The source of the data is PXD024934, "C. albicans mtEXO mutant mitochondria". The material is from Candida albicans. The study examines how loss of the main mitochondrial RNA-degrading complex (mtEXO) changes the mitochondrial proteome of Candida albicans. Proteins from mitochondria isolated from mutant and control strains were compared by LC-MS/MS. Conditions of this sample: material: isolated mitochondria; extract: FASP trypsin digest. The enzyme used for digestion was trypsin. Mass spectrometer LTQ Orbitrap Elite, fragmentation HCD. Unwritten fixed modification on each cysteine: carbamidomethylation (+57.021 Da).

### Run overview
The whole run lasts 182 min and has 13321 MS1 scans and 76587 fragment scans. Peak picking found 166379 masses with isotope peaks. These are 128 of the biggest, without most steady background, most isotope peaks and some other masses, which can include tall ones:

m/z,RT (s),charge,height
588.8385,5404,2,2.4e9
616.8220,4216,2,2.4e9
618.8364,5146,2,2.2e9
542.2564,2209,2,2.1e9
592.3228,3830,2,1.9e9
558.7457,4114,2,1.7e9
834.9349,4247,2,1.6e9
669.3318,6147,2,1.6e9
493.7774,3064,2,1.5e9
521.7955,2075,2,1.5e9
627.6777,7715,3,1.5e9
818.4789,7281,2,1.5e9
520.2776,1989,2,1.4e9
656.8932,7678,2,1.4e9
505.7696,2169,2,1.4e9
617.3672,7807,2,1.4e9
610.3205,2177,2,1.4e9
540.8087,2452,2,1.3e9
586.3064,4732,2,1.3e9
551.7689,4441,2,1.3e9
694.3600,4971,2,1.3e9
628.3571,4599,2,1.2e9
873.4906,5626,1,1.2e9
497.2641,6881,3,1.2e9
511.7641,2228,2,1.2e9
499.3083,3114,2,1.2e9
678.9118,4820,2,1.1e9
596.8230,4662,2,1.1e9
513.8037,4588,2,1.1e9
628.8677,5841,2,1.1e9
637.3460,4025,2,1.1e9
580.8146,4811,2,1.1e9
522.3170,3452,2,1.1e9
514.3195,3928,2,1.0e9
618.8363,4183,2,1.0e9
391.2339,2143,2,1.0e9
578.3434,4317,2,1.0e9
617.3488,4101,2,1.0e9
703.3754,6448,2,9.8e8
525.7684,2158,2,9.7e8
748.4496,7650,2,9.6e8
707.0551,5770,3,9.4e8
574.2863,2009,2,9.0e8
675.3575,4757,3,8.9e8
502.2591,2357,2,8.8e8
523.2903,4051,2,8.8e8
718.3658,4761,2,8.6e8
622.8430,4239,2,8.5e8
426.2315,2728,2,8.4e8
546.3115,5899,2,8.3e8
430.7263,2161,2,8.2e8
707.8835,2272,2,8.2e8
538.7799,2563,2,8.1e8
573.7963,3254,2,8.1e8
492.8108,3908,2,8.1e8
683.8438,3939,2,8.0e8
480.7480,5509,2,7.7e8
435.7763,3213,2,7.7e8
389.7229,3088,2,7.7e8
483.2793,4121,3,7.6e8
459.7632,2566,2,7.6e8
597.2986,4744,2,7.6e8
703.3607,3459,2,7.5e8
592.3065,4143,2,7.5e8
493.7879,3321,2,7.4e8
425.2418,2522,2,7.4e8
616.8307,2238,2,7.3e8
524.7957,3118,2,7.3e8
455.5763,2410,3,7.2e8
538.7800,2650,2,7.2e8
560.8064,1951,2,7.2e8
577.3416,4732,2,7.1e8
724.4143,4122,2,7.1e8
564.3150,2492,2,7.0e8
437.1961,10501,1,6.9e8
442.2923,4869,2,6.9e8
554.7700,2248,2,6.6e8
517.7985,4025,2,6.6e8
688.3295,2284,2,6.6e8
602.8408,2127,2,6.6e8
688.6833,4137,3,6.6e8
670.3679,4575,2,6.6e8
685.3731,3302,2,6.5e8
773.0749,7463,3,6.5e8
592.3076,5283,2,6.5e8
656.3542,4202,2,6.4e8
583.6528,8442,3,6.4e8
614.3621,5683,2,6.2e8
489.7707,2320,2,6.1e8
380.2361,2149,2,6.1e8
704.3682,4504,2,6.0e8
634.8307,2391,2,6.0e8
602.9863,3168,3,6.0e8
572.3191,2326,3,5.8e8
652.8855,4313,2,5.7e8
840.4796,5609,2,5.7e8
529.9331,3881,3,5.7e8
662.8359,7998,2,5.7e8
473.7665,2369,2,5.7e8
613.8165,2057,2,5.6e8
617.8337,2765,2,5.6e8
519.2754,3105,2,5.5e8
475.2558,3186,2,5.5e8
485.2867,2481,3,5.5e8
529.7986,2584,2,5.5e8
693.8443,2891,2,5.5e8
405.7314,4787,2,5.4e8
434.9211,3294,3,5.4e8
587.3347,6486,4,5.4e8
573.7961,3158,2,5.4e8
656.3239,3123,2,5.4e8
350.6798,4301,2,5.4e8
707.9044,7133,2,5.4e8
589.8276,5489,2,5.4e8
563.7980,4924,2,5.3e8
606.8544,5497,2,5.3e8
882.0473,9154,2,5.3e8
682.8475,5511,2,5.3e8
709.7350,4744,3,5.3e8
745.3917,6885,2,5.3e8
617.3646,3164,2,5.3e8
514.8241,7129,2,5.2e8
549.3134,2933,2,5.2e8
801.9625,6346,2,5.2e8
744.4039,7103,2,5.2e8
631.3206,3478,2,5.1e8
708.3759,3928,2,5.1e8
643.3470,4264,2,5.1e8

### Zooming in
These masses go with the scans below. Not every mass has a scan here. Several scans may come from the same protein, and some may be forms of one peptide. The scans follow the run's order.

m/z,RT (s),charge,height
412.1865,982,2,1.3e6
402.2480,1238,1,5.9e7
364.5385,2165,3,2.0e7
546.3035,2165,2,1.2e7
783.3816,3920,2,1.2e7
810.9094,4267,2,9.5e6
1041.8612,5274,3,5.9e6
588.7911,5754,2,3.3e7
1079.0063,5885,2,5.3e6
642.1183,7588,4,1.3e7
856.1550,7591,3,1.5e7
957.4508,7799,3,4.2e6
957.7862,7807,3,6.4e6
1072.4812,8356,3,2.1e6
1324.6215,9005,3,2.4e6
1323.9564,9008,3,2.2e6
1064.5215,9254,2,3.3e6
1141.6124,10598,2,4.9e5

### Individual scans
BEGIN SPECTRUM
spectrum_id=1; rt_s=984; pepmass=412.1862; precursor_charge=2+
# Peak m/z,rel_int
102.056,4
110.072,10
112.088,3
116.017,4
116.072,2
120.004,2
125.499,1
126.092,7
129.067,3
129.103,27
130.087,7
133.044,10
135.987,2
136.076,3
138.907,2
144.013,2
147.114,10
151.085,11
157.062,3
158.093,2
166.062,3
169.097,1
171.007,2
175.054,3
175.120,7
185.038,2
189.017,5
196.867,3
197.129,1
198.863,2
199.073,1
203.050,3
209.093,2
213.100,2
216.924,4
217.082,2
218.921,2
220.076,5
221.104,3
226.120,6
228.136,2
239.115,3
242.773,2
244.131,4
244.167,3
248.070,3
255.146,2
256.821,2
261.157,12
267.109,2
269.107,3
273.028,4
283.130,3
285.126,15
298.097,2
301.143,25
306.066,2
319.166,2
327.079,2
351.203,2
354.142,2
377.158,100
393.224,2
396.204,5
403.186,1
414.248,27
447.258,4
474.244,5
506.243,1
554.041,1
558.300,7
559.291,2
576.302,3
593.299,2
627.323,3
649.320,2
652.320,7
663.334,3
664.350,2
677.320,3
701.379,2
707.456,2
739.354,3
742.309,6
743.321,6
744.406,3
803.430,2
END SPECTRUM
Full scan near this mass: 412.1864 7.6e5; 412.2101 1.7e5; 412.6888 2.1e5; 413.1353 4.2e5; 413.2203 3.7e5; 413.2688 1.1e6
Suggested sequence: CSESVNK
Est. probability: 90%
From: dihydroxy-acid dehydratase (ILV3, Q5AJY2)
Annotation:
- immonium E, 102.056
- y1-H2O, 129.103
- y1-NH3, 130.087
- a1, 133.044
- y1, 147.114
- a2, 220.076
- y2-NH3, 244.131
- b2, 248.070
- y2, 261.157
- y4, 447.258
- y5, 576.302
- y6, 663.334

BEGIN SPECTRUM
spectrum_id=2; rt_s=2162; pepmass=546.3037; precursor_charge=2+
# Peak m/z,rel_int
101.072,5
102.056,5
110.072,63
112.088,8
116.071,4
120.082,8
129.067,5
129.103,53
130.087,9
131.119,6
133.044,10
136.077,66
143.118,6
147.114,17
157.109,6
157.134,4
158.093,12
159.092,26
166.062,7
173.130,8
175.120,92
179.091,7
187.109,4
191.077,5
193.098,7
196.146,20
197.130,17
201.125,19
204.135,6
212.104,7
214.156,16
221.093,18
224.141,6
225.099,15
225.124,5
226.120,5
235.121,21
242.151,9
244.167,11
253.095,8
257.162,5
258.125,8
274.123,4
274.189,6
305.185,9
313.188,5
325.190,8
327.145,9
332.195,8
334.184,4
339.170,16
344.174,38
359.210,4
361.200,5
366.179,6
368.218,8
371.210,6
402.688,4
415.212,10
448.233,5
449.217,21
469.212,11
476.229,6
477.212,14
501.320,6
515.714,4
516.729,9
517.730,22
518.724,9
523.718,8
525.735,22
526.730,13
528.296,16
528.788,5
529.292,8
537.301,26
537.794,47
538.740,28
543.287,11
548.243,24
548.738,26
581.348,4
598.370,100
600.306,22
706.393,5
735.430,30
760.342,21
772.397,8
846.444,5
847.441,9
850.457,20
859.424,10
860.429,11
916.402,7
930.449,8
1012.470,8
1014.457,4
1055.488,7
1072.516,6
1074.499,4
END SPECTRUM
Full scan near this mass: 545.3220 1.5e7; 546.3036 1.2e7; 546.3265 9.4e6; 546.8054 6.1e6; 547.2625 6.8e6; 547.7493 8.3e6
Suggested sequence: QLDHPNIVR
Est. probability: 99%
From: non-specific serine/threonine protein kinase (RCK2, A0A1D8PI07)
Annotation:
- a1, 101.072
- immonium H, 110.072
- immonium R-NH3, 112.088
- y1-H2O, 157.109
- y1-NH3, 158.093
- y1, 175.120
- a2, 214.156
- b2-H2O, 224.141
- b2-NH3, 225.124
- b2, 242.151
- y2-NH3, 257.162
- y2, 274.189
- internal PNI, 325.190
- b3-H2O, 339.170
- internal LDH, 366.179
- y6²⁺, 368.218
- b4-H2O, 476.229
- b4-NH3, 477.212
- y4, 501.320
- precursor-H2O²⁺, 537.301
- precursor-NH3²⁺, 537.794
- y5-NH3, 581.348
- y5, 598.370
- y6, 735.430
- y7, 850.457
Another precursor seems to contribute: YGLCGPNGAGK (2+, m/z 547.26): y1 147.114, y2 204.135, b2 221.093, y4 332.195, y6 543.287, y8 760.342, y10 930.449

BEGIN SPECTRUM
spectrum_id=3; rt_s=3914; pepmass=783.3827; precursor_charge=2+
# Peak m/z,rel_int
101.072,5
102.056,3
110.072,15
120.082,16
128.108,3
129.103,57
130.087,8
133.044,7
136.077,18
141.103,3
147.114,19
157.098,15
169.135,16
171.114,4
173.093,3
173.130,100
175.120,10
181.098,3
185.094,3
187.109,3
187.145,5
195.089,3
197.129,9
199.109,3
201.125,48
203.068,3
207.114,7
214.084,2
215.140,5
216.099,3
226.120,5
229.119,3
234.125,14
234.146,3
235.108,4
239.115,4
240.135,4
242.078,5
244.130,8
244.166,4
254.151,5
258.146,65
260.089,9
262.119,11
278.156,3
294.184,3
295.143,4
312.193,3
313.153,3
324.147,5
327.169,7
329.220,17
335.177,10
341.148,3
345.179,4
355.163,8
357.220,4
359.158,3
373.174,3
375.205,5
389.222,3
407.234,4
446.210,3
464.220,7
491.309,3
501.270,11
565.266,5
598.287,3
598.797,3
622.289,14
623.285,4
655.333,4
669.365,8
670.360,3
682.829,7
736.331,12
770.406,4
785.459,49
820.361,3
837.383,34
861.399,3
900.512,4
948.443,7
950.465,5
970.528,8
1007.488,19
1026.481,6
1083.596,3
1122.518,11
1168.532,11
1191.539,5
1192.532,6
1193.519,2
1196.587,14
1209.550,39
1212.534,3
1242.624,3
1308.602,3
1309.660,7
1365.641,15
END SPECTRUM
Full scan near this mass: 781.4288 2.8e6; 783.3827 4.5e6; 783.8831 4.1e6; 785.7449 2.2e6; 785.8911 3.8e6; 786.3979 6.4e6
Suggested sequence: SIGVSDGITNGTEGMK
Est. probability: 99%
From: dihydroxy-acid dehydratase (ILV3, Q5AJY2)
Annotation:
- immonium E, 102.056
- y1-H2O, 129.103
- y1-NH3, 130.087
- y1, 147.114
- internal GV, 157.098
- internal IG, 171.114
- a2, 173.130
- internal VS, 187.109
- internal IT-CO, 187.145
- internal IT-H2O, 197.129
- b2, 201.125
- internal SD, 203.068
- internal IT, 215.140
- internal TN, 216.099
- internal GVS-H2O, 226.120
- b3-H2O, 240.135
- internal SDG-H2O, 242.078
- internal GVS, 244.130
- b3, 258.146
- internal SDG, 260.089
- y2, 278.156
- a4, 329.220
- y3, 335.177
- b4, 357.220
- internal GVSD, 359.158
- internal SDGI, 373.174
- y4-H2O, 446.210
- y4, 464.220
- y5, 565.266
- b7-H2O, 598.287
- y6, 622.289
- y7, 736.331
- y8-NH3, 820.361
- y8, 837.383
- y9, 950.465
- y10, 1007.488
- y11, 1122.518
- y12-H2O, 1191.539
- y12-NH3, 1192.532
- y12, 1209.550
- y14, 1365.641

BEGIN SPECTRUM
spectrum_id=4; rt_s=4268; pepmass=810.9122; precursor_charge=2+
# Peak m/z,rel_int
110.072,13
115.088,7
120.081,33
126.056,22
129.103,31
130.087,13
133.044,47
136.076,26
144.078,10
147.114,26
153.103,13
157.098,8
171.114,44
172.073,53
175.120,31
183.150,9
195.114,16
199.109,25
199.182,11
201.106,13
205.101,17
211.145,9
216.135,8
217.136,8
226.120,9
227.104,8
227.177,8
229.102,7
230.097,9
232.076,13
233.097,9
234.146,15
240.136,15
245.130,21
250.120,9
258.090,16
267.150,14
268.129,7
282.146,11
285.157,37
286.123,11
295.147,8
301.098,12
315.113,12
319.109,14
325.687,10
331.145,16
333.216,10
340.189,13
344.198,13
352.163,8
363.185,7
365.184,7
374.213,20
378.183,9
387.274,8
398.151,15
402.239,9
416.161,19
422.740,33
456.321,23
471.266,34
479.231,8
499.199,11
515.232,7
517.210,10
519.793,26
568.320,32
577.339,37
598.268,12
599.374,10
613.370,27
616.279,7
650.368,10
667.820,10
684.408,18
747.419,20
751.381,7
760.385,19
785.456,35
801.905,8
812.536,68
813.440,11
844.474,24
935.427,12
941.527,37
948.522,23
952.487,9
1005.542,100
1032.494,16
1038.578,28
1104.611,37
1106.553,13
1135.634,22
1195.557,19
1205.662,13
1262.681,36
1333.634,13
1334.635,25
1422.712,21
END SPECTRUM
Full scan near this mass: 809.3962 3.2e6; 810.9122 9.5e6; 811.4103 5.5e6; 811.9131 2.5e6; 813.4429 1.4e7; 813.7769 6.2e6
Suggested sequence: TPCGTVGYTAPEIVR
Est. probability: 99%
From: non-specific serine/threonine protein kinase (RCK2, A0A1D8PI07)
Annotation:
- immonium C(cam), 133.044
- immonium Y, 136.076
- a2, 171.114
- y1, 175.120
- b2, 199.109
- internal CGT-H2O, 301.098
- internal PCG, 315.113
- internal CGT, 319.109
- a3, 331.145
- internal PEI, 340.189
- y3, 387.274
- b4-H2O, 398.151
- b4, 416.161
- b5-H2O, 499.199
- internal PCGTV, 515.232
- b5, 517.210
- b6-H2O, 598.268
- y5, 613.370
- b6, 616.279
- y6, 684.408
- y14-H2O²⁺, 751.381
- y14²⁺, 760.385
- y7, 785.456
- precursor-H2O²⁺, 801.905
- y8, 948.522
- y9, 1005.542
- y10, 1104.611
- y11, 1205.662
- y12, 1262.681
- y13, 1422.712
Another precursor seems to contribute: NGIPMGITNENVCAK (2+, m/z 809.39): y1 147.114, b2 172.073, b3 285.157, y3 378.183, y8 935.427, y12 1333.634

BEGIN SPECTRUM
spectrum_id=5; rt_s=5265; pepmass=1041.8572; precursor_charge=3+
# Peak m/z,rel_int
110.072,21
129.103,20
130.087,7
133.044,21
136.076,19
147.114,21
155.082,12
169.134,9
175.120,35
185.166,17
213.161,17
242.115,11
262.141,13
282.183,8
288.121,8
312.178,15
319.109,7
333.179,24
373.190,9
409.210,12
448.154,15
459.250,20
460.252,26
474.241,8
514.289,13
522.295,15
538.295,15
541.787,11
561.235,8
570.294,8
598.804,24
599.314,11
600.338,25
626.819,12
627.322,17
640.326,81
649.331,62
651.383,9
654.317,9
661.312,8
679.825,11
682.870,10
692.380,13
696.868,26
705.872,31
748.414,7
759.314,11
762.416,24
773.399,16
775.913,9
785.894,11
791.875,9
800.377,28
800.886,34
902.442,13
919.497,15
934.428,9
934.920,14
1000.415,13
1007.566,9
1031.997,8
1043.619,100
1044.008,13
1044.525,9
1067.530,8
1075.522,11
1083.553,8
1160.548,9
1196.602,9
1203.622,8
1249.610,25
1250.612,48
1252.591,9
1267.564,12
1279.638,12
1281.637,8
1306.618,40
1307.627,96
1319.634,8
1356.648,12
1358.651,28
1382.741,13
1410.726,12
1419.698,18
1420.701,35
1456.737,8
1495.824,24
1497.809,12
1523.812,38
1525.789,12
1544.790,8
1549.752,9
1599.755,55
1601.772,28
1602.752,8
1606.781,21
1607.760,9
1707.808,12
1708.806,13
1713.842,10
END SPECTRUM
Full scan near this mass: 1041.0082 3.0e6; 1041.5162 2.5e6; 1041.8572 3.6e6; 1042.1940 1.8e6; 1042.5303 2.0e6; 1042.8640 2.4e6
Suggested sequence: HNRPAIMVYGGTILPGSPTCGTQNPAVADK via the M+1 peak
Est. probability: 90%
From: dihydroxy-acid dehydratase (ILV3, Q5AJY2)
Annotation:
- immonium H, 110.072
- y1-H2O, 129.103
- y1-NH3, 130.087
- immonium C(cam), 133.044
- immonium Y, 136.076
- y1, 147.114
- internal PGS, 242.115
- y2, 262.141
- internal PAI, 282.183
- internal TCG, 319.109
- y3, 333.179
- b8²⁺, 460.252
- b9²⁺, 541.787
- b10²⁺, 570.294
- b11²⁺, 598.804
- y6, 600.338
- b12-H2O²⁺, 640.326
- b12²⁺, 649.331
- y13²⁺, 679.825
- b13-H2O²⁺, 696.868
- b13²⁺, 705.872
- b14²⁺, 762.416
- y16-NH3²⁺, 791.875
- y16²⁺, 800.377
- y16²⁺ isotope, 800.886
- b8, 919.497
- y11, 1160.548
- b11, 1196.602
- b12-H2O, 1279.638
- y13, 1358.651
- a13, 1382.741
- b13, 1410.726
- a14, 1495.824
- b14, 1523.812
- y16, 1599.755

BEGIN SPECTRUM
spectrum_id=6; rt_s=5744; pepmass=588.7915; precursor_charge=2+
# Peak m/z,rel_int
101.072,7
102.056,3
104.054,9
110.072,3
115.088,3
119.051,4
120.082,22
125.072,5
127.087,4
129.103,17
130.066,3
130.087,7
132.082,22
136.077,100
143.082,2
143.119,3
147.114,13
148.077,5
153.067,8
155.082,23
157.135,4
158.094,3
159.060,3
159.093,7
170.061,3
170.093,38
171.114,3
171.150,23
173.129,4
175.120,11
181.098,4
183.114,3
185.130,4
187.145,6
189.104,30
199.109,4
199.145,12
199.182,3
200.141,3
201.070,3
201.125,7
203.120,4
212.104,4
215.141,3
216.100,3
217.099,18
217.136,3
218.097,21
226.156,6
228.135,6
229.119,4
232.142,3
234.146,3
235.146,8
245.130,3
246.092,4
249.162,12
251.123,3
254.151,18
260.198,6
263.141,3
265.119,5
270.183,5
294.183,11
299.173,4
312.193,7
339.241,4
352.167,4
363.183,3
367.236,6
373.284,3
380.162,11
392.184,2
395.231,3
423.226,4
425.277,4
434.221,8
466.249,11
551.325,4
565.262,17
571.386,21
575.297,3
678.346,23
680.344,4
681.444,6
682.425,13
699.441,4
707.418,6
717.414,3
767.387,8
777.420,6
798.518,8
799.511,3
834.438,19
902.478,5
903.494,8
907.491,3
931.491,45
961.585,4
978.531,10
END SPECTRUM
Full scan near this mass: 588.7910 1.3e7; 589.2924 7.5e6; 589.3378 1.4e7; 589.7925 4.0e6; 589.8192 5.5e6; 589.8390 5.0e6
Suggested sequence: NMPGVLMAMGR
Est. probability: 99%
From: dihydroxy-acid dehydratase (ILV3, Q5AJY2)
Annotation:
- immonium M, 104.054
- y1-NH3, 158.094
- y1, 175.120
- a2, 218.097
- y2, 232.142
- b2, 246.092
- internal PGV, 254.151
- y3, 363.183
- internal PGVL, 367.236
- y4, 434.221
- y9²⁺, 466.249
- y5, 565.262
- y6, 678.346
- y7, 777.420
- y8, 834.438
- y9, 931.491
Another precursor seems to contribute: VVAAEGVGSLFK (2+, m/z 588.84): y1 147.114, b2 199.145, b3 270.183, y2 294.183, y5 551.325, y7 707.418, y9 907.491, y10 978.531

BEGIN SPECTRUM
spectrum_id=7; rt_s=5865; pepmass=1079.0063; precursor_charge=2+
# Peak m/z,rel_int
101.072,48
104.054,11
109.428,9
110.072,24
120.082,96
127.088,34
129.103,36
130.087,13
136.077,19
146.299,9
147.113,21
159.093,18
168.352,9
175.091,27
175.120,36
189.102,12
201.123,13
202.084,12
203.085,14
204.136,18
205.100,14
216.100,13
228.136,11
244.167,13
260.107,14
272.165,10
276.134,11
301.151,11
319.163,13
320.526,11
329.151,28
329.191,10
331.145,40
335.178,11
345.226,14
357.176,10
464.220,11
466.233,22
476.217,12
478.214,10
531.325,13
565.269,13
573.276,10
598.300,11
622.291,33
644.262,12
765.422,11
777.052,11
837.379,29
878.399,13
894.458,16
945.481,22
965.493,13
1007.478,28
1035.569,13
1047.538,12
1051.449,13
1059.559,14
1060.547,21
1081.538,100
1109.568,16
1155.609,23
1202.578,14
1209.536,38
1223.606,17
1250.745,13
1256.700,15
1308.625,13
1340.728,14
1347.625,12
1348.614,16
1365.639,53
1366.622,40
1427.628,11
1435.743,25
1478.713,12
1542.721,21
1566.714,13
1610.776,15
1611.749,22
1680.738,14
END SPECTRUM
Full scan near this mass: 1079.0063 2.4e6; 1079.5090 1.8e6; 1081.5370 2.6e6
Against scan 3, the neutral mass is about 591.25 Da heavier. Recurring here: scan 3's y3, y4, y5, y6, y8, y10, y12 and y14.
Suggested sequence: AMQFNSIGVSDGITNGTEGMK
Est. probability: 99%
From: dihydroxy-acid dehydratase (ILV3, Q5AJY2)
Annotation:
- immonium Q, 101.072
- immonium M, 104.054
- immonium F, 120.082
- y1-H2O, 129.103
- y1-NH3, 130.087
- y1, 147.113
- a2, 175.091
- b2, 203.085
- b3, 331.145
- y3, 335.178
- y4, 464.220
- b4, 478.214
- y5, 565.269
- y6, 622.291
- y8, 837.379
- y10, 1007.478
- y12, 1209.536
- y13, 1308.625
- y14-H2O, 1347.625
- y14-NH3, 1348.614
- y14, 1365.639
- y15, 1478.713

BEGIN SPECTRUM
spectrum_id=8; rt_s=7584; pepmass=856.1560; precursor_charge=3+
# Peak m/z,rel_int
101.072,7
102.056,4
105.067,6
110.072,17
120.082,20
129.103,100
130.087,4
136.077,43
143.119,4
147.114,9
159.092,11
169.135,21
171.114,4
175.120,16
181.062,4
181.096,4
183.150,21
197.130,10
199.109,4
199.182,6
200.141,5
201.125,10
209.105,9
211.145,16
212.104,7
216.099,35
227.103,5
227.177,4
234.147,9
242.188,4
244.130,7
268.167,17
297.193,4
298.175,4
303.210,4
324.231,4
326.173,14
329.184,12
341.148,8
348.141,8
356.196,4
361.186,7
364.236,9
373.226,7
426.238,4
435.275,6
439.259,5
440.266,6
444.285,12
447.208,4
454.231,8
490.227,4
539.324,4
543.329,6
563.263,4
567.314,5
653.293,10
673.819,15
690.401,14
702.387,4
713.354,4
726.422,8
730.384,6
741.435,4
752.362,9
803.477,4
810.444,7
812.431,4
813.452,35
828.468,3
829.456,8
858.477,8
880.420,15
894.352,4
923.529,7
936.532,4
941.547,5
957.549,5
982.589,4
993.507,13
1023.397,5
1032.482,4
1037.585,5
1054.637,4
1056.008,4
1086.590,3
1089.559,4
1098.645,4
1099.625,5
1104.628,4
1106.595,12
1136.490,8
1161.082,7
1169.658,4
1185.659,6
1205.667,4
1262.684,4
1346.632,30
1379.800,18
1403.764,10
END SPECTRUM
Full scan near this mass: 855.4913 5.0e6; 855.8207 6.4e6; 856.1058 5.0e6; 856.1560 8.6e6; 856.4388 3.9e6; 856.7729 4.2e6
Suggested sequence: DIKPENLLYVPIDLKPSANPISK via the M+2 peak
Est. probability: 98%
From: non-specific serine/threonine protein kinase (RCK2, A0A1D8PI07)
Annotation:
- immonium E, 102.056
- y1-H2O, 129.103
- y1-NH3, 130.087
- immonium Y, 136.077
- y1, 147.114
- a2, 201.125
- y2, 234.147
- internal PID, 326.173
- internal PEN, 341.148
- internal PIDL, 439.259
- y4, 444.285
- internal PENL, 454.231
- internal PENLL, 567.314
- y13²⁺, 690.401
- internal PENLLY, 730.384
- b7, 810.444
- y8, 813.452
- b8, 923.529
- y9, 941.547
- y10, 1054.637
- b9, 1086.590
- y20²⁺, 1104.628
- y11, 1169.658
- b10, 1185.659
- y13, 1379.800

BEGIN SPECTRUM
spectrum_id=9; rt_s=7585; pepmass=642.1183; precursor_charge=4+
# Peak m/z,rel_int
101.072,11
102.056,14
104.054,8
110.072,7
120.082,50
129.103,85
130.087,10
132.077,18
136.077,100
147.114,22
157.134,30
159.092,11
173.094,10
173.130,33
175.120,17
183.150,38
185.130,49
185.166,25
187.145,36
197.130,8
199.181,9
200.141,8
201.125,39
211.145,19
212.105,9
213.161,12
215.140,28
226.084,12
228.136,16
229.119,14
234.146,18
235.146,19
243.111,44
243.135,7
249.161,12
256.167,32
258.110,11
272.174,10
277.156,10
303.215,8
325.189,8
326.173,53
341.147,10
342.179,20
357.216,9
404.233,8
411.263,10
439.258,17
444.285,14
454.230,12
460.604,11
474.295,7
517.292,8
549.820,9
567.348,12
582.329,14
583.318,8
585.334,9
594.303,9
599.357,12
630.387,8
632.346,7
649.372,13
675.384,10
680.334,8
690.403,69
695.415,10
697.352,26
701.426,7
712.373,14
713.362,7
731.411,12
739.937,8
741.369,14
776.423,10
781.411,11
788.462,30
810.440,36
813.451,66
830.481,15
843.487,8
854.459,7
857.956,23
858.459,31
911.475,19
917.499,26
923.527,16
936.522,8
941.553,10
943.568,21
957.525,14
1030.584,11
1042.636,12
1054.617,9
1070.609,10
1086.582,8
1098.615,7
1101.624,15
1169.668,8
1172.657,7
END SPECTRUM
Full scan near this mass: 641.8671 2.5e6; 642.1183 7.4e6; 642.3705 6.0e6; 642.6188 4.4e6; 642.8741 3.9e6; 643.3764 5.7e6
Suggested sequence: DIKPENLLYVPIDLKPSANPISK via the M+1 peak
Est. probability: 99%
From: non-specific serine/threonine protein kinase (RCK2, A0A1D8PI07)
Annotation:
- immonium E, 102.056
- y1-H2O, 129.103
- y1-NH3, 130.087
- immonium Y, 136.077
- y1, 147.114
- a2, 201.125
- b2, 229.119
- y2, 234.146
- internal NPI, 325.189
- internal PID, 326.173
- internal PEN, 341.147
- b3, 357.216
- internal PIDL, 439.258
- y4, 444.285
- internal PENL, 454.230
- y13³⁺, 460.604
- b5, 583.318
- y11²⁺, 585.334
- b6-NH3, 680.334
- y13²⁺, 690.403
- b6, 697.352
- y14²⁺, 739.937
- b7, 810.440
- y8, 813.451
- b8, 923.527
- y9, 941.553
- b9, 1086.582
- y11, 1169.668

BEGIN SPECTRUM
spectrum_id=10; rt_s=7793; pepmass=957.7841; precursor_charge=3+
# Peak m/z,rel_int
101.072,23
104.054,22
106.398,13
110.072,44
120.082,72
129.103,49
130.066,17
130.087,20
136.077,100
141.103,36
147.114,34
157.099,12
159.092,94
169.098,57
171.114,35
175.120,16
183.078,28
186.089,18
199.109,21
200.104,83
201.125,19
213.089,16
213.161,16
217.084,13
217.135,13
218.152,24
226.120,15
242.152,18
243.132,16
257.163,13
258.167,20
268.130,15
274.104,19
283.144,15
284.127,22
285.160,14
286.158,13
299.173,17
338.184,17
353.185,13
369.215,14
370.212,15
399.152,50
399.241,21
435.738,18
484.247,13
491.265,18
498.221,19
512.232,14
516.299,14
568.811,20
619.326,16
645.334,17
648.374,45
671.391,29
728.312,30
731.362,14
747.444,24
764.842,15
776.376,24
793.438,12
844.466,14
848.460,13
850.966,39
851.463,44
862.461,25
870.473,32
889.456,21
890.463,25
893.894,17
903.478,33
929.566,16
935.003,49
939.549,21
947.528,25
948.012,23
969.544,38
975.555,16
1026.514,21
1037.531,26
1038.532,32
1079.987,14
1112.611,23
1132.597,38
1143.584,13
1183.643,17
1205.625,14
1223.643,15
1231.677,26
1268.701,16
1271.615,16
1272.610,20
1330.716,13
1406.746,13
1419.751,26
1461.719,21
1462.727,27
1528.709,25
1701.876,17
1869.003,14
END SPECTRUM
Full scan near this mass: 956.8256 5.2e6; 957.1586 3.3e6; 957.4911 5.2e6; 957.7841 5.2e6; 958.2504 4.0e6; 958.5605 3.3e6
Suggested sequence: AQIGVGSVWWSGNPCNMHLMELNNR via the M+1 peak
Est. probability: 99%
From: dihydroxy-acid dehydratase (ILV3, Q5AJY2)
Annotation:
- immonium Q, 101.072
- immonium M, 104.054
- immonium H, 110.072
- immonium W, 159.092
- y1, 175.120
- b2-NH3, 183.078
- b2, 200.104
- internal QIG, 299.173
- b4-NH3, 353.185
- b4, 370.212
- y4, 516.299
- y5, 645.334
- y12²⁺, 764.842
- y6, 776.376
- y7, 889.456
- y7 isotope, 890.463
- y15²⁺, 893.894
- y8, 1026.514
- y17²⁺, 1079.987
- y10, 1271.615
- y10 isotope, 1272.610
- y12, 1528.709

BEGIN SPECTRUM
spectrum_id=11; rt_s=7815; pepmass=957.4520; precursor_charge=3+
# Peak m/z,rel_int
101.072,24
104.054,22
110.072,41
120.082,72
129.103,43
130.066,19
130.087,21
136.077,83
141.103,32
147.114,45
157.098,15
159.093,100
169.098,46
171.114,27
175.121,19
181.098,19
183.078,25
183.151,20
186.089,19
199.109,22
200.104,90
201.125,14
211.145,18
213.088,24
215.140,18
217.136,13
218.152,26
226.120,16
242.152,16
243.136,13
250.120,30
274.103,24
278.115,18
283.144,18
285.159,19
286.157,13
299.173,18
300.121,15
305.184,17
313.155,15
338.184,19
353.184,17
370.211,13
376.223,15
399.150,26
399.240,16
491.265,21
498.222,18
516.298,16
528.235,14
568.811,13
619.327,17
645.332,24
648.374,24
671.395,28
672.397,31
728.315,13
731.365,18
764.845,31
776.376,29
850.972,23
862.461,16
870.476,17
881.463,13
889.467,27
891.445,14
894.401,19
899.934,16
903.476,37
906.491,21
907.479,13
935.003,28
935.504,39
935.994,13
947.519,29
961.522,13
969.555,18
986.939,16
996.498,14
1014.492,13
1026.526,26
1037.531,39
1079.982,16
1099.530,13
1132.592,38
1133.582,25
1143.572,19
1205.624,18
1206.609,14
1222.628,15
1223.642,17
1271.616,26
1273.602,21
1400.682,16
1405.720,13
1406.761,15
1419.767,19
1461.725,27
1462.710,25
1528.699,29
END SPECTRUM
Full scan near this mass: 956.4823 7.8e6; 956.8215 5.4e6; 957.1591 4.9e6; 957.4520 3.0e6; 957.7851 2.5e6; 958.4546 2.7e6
Suggested sequence: AQIGVGSVWWSGNPCNMHLMELNNR
Est. probability: 99%
From: dihydroxy-acid dehydratase (ILV3, Q5AJY2)
Annotation:
- immonium Q, 101.072
- immonium M, 104.054
- immonium H, 110.072
- immonium W, 159.093
- y1, 175.121
- b2-NH3, 183.078
- b2, 200.104
- internal QIG, 299.173
- b4-NH3, 353.184
- b4, 370.211
- y4, 516.298
- y5, 645.332
- y12²⁺, 764.845
- y6, 776.376
- b9-NH3, 881.463
- y7, 889.467
- y16²⁺, 986.939
- y8, 1026.526
- y17²⁺, 1079.982
- y10, 1271.616
- y12, 1528.699

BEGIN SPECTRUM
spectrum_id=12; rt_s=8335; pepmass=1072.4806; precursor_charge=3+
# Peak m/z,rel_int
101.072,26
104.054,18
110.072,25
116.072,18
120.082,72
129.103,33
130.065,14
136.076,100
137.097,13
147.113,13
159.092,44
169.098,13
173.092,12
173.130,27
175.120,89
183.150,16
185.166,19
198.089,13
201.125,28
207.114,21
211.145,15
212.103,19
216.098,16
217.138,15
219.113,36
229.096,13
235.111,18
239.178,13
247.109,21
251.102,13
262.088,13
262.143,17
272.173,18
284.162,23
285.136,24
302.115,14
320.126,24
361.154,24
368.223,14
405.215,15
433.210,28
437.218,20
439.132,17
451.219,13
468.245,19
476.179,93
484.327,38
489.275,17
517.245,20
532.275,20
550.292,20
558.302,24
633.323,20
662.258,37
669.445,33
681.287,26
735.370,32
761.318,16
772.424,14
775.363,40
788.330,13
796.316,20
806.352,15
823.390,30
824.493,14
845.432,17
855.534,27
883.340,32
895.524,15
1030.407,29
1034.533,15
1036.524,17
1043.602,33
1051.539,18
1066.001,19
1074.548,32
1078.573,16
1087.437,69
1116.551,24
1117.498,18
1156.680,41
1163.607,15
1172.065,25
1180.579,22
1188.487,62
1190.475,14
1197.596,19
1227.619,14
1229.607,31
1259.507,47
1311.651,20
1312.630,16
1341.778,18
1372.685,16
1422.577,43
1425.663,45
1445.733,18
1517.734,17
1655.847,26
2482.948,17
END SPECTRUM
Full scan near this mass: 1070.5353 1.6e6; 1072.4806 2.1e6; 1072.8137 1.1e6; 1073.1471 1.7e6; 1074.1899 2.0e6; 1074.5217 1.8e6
Suggested sequence: YSSIVTGDPSQGASQAMLYATGFSDEDFDR
Est. probability: 90%
From: dihydroxy-acid dehydratase (ILV3, Q5AJY2)
Annotation:
- immonium Q, 101.072
- immonium M, 104.054
- immonium F, 120.082
- immonium Y, 136.076
- y1, 175.120
- internal GAS-H2O, 198.089
- internal GAS, 216.098
- y3²⁺, 219.113
- b2, 251.102
- b3-H2O, 320.126
- b4-H2O, 433.210
- y3, 437.218
- b4, 451.219
- b5-H2O, 532.275
- b5, 550.292
- b6-H2O, 633.323
- y5, 681.287
- y6, 796.316
- b8, 823.390
- y7, 883.340
- y8, 1030.407
- y9, 1087.437
- b11-H2O, 1117.498
- y10, 1188.487
- y11, 1259.507
- y12, 1422.577

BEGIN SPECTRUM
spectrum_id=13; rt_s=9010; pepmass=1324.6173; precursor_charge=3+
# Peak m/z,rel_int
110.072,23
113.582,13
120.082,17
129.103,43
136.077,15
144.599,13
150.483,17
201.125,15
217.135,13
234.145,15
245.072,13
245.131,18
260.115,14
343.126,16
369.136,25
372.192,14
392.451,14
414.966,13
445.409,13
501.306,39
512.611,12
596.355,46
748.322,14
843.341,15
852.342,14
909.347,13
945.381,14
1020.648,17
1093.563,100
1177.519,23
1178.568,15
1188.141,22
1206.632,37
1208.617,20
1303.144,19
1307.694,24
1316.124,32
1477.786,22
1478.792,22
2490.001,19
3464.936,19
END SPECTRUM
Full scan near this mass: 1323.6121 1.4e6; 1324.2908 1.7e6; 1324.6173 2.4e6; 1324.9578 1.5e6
Suggested sequence: HACPGPGACGGMYTANTMASASEVLGLTLPFSSSSPAVSK via the M+3 peak
Est. probability: 50%
Not ruled out: HACPGPGACGGMYTAN(+0.98)TMASASEVLGLTLPFSSSSPAVSK via the M+2 peak, probability 10%
From: dihydroxy-acid dehydratase (ILV3, Q5AJY2), if the peptide is right
Annotation for the first candidate:
- immonium H, 110.072
- immonium F, 120.082
- y1-H2O, 129.103
- immonium Y, 136.077
- internal PF-CO, 217.135
- y2, 234.145
- internal PF, 245.131
- b3, 369.136
- y5, 501.306
- b8, 748.322
- b17-H2O²⁺, 843.341
- b17²⁺, 852.342
- b18-NH3²⁺, 909.347
- y11, 1093.563
- y12, 1206.632
- y13, 1307.694
- y15, 1477.786
- y15 isotope, 1478.792

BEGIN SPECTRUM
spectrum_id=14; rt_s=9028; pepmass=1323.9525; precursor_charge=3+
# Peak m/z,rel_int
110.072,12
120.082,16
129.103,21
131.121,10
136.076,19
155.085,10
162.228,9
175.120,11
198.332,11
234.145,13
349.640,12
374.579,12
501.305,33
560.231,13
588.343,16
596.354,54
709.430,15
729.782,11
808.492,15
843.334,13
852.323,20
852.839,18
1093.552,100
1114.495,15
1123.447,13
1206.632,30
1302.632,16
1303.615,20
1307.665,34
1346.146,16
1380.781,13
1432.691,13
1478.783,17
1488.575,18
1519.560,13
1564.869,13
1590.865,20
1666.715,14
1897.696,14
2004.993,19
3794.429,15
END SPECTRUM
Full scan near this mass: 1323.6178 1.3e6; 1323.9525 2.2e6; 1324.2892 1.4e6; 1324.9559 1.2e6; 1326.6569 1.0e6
Suggested sequence: HACPGPGACGGMYTANTMASASEVLGLTLPFSSSSPAVSK via the M+1 peak
Est. probability: 50%
Not ruled out: HACPGPGACGGMYTAN(+0.98)TMASASEVLGLTLPFSSSSPAVSK, probability 10%
From: dihydroxy-acid dehydratase (ILV3, Q5AJY2), if the peptide is right
Annotation for the first candidate:
- immonium H, 110.072
- immonium F, 120.082
- y1-H2O, 129.103
- immonium Y, 136.076
- y2, 234.145
- y5, 501.305
- y6, 588.343
- b17-H2O²⁺, 843.334
- b17²⁺, 852.323
- y11, 1093.552
- y12, 1206.632
- y13, 1307.665
- b15, 1488.575
- y16, 1590.865

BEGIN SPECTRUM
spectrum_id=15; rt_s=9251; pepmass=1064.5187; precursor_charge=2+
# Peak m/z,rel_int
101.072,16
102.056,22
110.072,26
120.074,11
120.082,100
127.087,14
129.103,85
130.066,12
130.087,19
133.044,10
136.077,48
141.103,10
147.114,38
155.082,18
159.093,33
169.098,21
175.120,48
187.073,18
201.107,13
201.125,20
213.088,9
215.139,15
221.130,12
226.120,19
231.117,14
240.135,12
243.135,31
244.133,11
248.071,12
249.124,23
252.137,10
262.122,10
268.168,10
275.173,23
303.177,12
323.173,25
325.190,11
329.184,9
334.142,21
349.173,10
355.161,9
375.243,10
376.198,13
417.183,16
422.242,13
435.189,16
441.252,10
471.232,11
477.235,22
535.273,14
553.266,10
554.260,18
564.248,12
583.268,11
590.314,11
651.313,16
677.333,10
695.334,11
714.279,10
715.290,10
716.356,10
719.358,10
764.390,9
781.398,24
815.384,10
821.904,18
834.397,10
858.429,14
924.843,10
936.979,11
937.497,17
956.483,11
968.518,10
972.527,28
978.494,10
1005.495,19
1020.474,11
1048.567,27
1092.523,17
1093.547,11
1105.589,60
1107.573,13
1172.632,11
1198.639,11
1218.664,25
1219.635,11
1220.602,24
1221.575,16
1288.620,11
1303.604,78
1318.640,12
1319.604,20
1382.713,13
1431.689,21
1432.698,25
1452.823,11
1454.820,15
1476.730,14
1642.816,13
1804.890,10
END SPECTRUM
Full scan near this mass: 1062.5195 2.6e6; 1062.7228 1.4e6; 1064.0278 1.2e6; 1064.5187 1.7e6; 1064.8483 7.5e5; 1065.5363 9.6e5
Suggested sequence: GEFTFLKPWWDEISDGAK via the M+2 peak
Est. probability: 99%
From: non-specific serine/threonine protein kinase (RCK2, A0A1D8PI07)
Annotation:
- immonium E, 102.056
- immonium F, 120.082
- y1-H2O, 129.103
- y1-NH3, 130.087
- y1, 147.114
- immonium W, 159.093
- b2, 187.073
- y2-NH3, 201.125
- y3, 275.173
- b3, 334.142
- b4-H2O, 417.183
- b4, 435.189
- y5, 477.235
- b5-H2O, 564.248
- y6, 590.314
- b6-H2O, 677.333
- b6, 695.334
- y12²⁺, 716.356
- y7, 719.358
- y13-NH3²⁺, 764.390
- y8, 834.397
- y9, 1020.474
- y11, 1303.604
- y12, 1431.689
- y12 isotope, 1432.698

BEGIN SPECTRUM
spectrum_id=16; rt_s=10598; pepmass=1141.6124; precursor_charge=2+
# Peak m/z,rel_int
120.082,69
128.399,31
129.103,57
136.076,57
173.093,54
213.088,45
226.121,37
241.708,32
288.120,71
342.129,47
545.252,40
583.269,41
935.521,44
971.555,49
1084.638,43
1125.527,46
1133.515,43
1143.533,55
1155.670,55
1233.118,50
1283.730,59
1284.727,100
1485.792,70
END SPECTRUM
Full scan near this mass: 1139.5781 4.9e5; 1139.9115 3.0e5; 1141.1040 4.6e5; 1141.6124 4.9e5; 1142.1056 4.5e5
Suggested sequence: unidentified

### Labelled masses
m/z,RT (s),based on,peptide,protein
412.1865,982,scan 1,CSESVNK,ILV3
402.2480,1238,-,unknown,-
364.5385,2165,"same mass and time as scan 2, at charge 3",QLDHPNIVR,RCK2
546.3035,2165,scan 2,QLDHPNIVR,RCK2
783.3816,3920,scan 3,SIGVSDGITNGTEGMK,ILV3
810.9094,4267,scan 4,TPCGTVGYTAPEIVR,RCK2
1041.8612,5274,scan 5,HNRPAIMVYGGTILPGSPTCGTQNPAVADK via the M+1 peak,ILV3
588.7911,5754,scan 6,NMPGVLMAMGR,ILV3
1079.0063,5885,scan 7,AMQFNSIGVSDGITNGTEGMK,ILV3
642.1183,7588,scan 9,DIKPENLLYVPIDLKPSANPISK via the M+1 peak,RCK2
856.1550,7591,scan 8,DIKPENLLYVPIDLKPSANPISK via the M+2 peak,RCK2
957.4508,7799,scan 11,AQIGVGSVWWSGNPCNMHLMELNNR,ILV3
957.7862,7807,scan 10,AQIGVGSVWWSGNPCNMHLMELNNR via the M+1 peak,ILV3
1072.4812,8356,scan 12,YSSIVTGDPSQGASQAMLYATGFSDEDFDR,ILV3
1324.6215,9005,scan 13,HACPGPGACGGMYTANTMASASEVLGLTLPFSSSSPAVSK via the M+3 peak (only a guess),"ILV3, if the peptide is right"
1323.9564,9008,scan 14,HACPGPGACGGMYTANTMASASEVLGLTLPFSSSSPAVSK via the M+1 peak (uncertain),"ILV3, if the peptide is right"
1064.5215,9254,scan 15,GEFTFLKPWWDEISDGAK via the M+2 peak,RCK2
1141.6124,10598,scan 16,unknown,-

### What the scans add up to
- Scans 1, 3, 5, 6, 7, 10, 11 and 12: 7 peptides of dihydroxy-acid dehydratase (ILV3, Q5AJY2). These scans cover residues 28-89, 94-114 and 148-188 of its 589 residues. Scans 13 and 14 may belong here too.
- Scans 2, 4, 8, 9 and 15: 4 peptides of non-specific serine/threonine protein kinase (RCK2, A0A1D8PI07). These scans cover residues 182-190, 252-274, 320-334 and 376-393 of its 572 residues.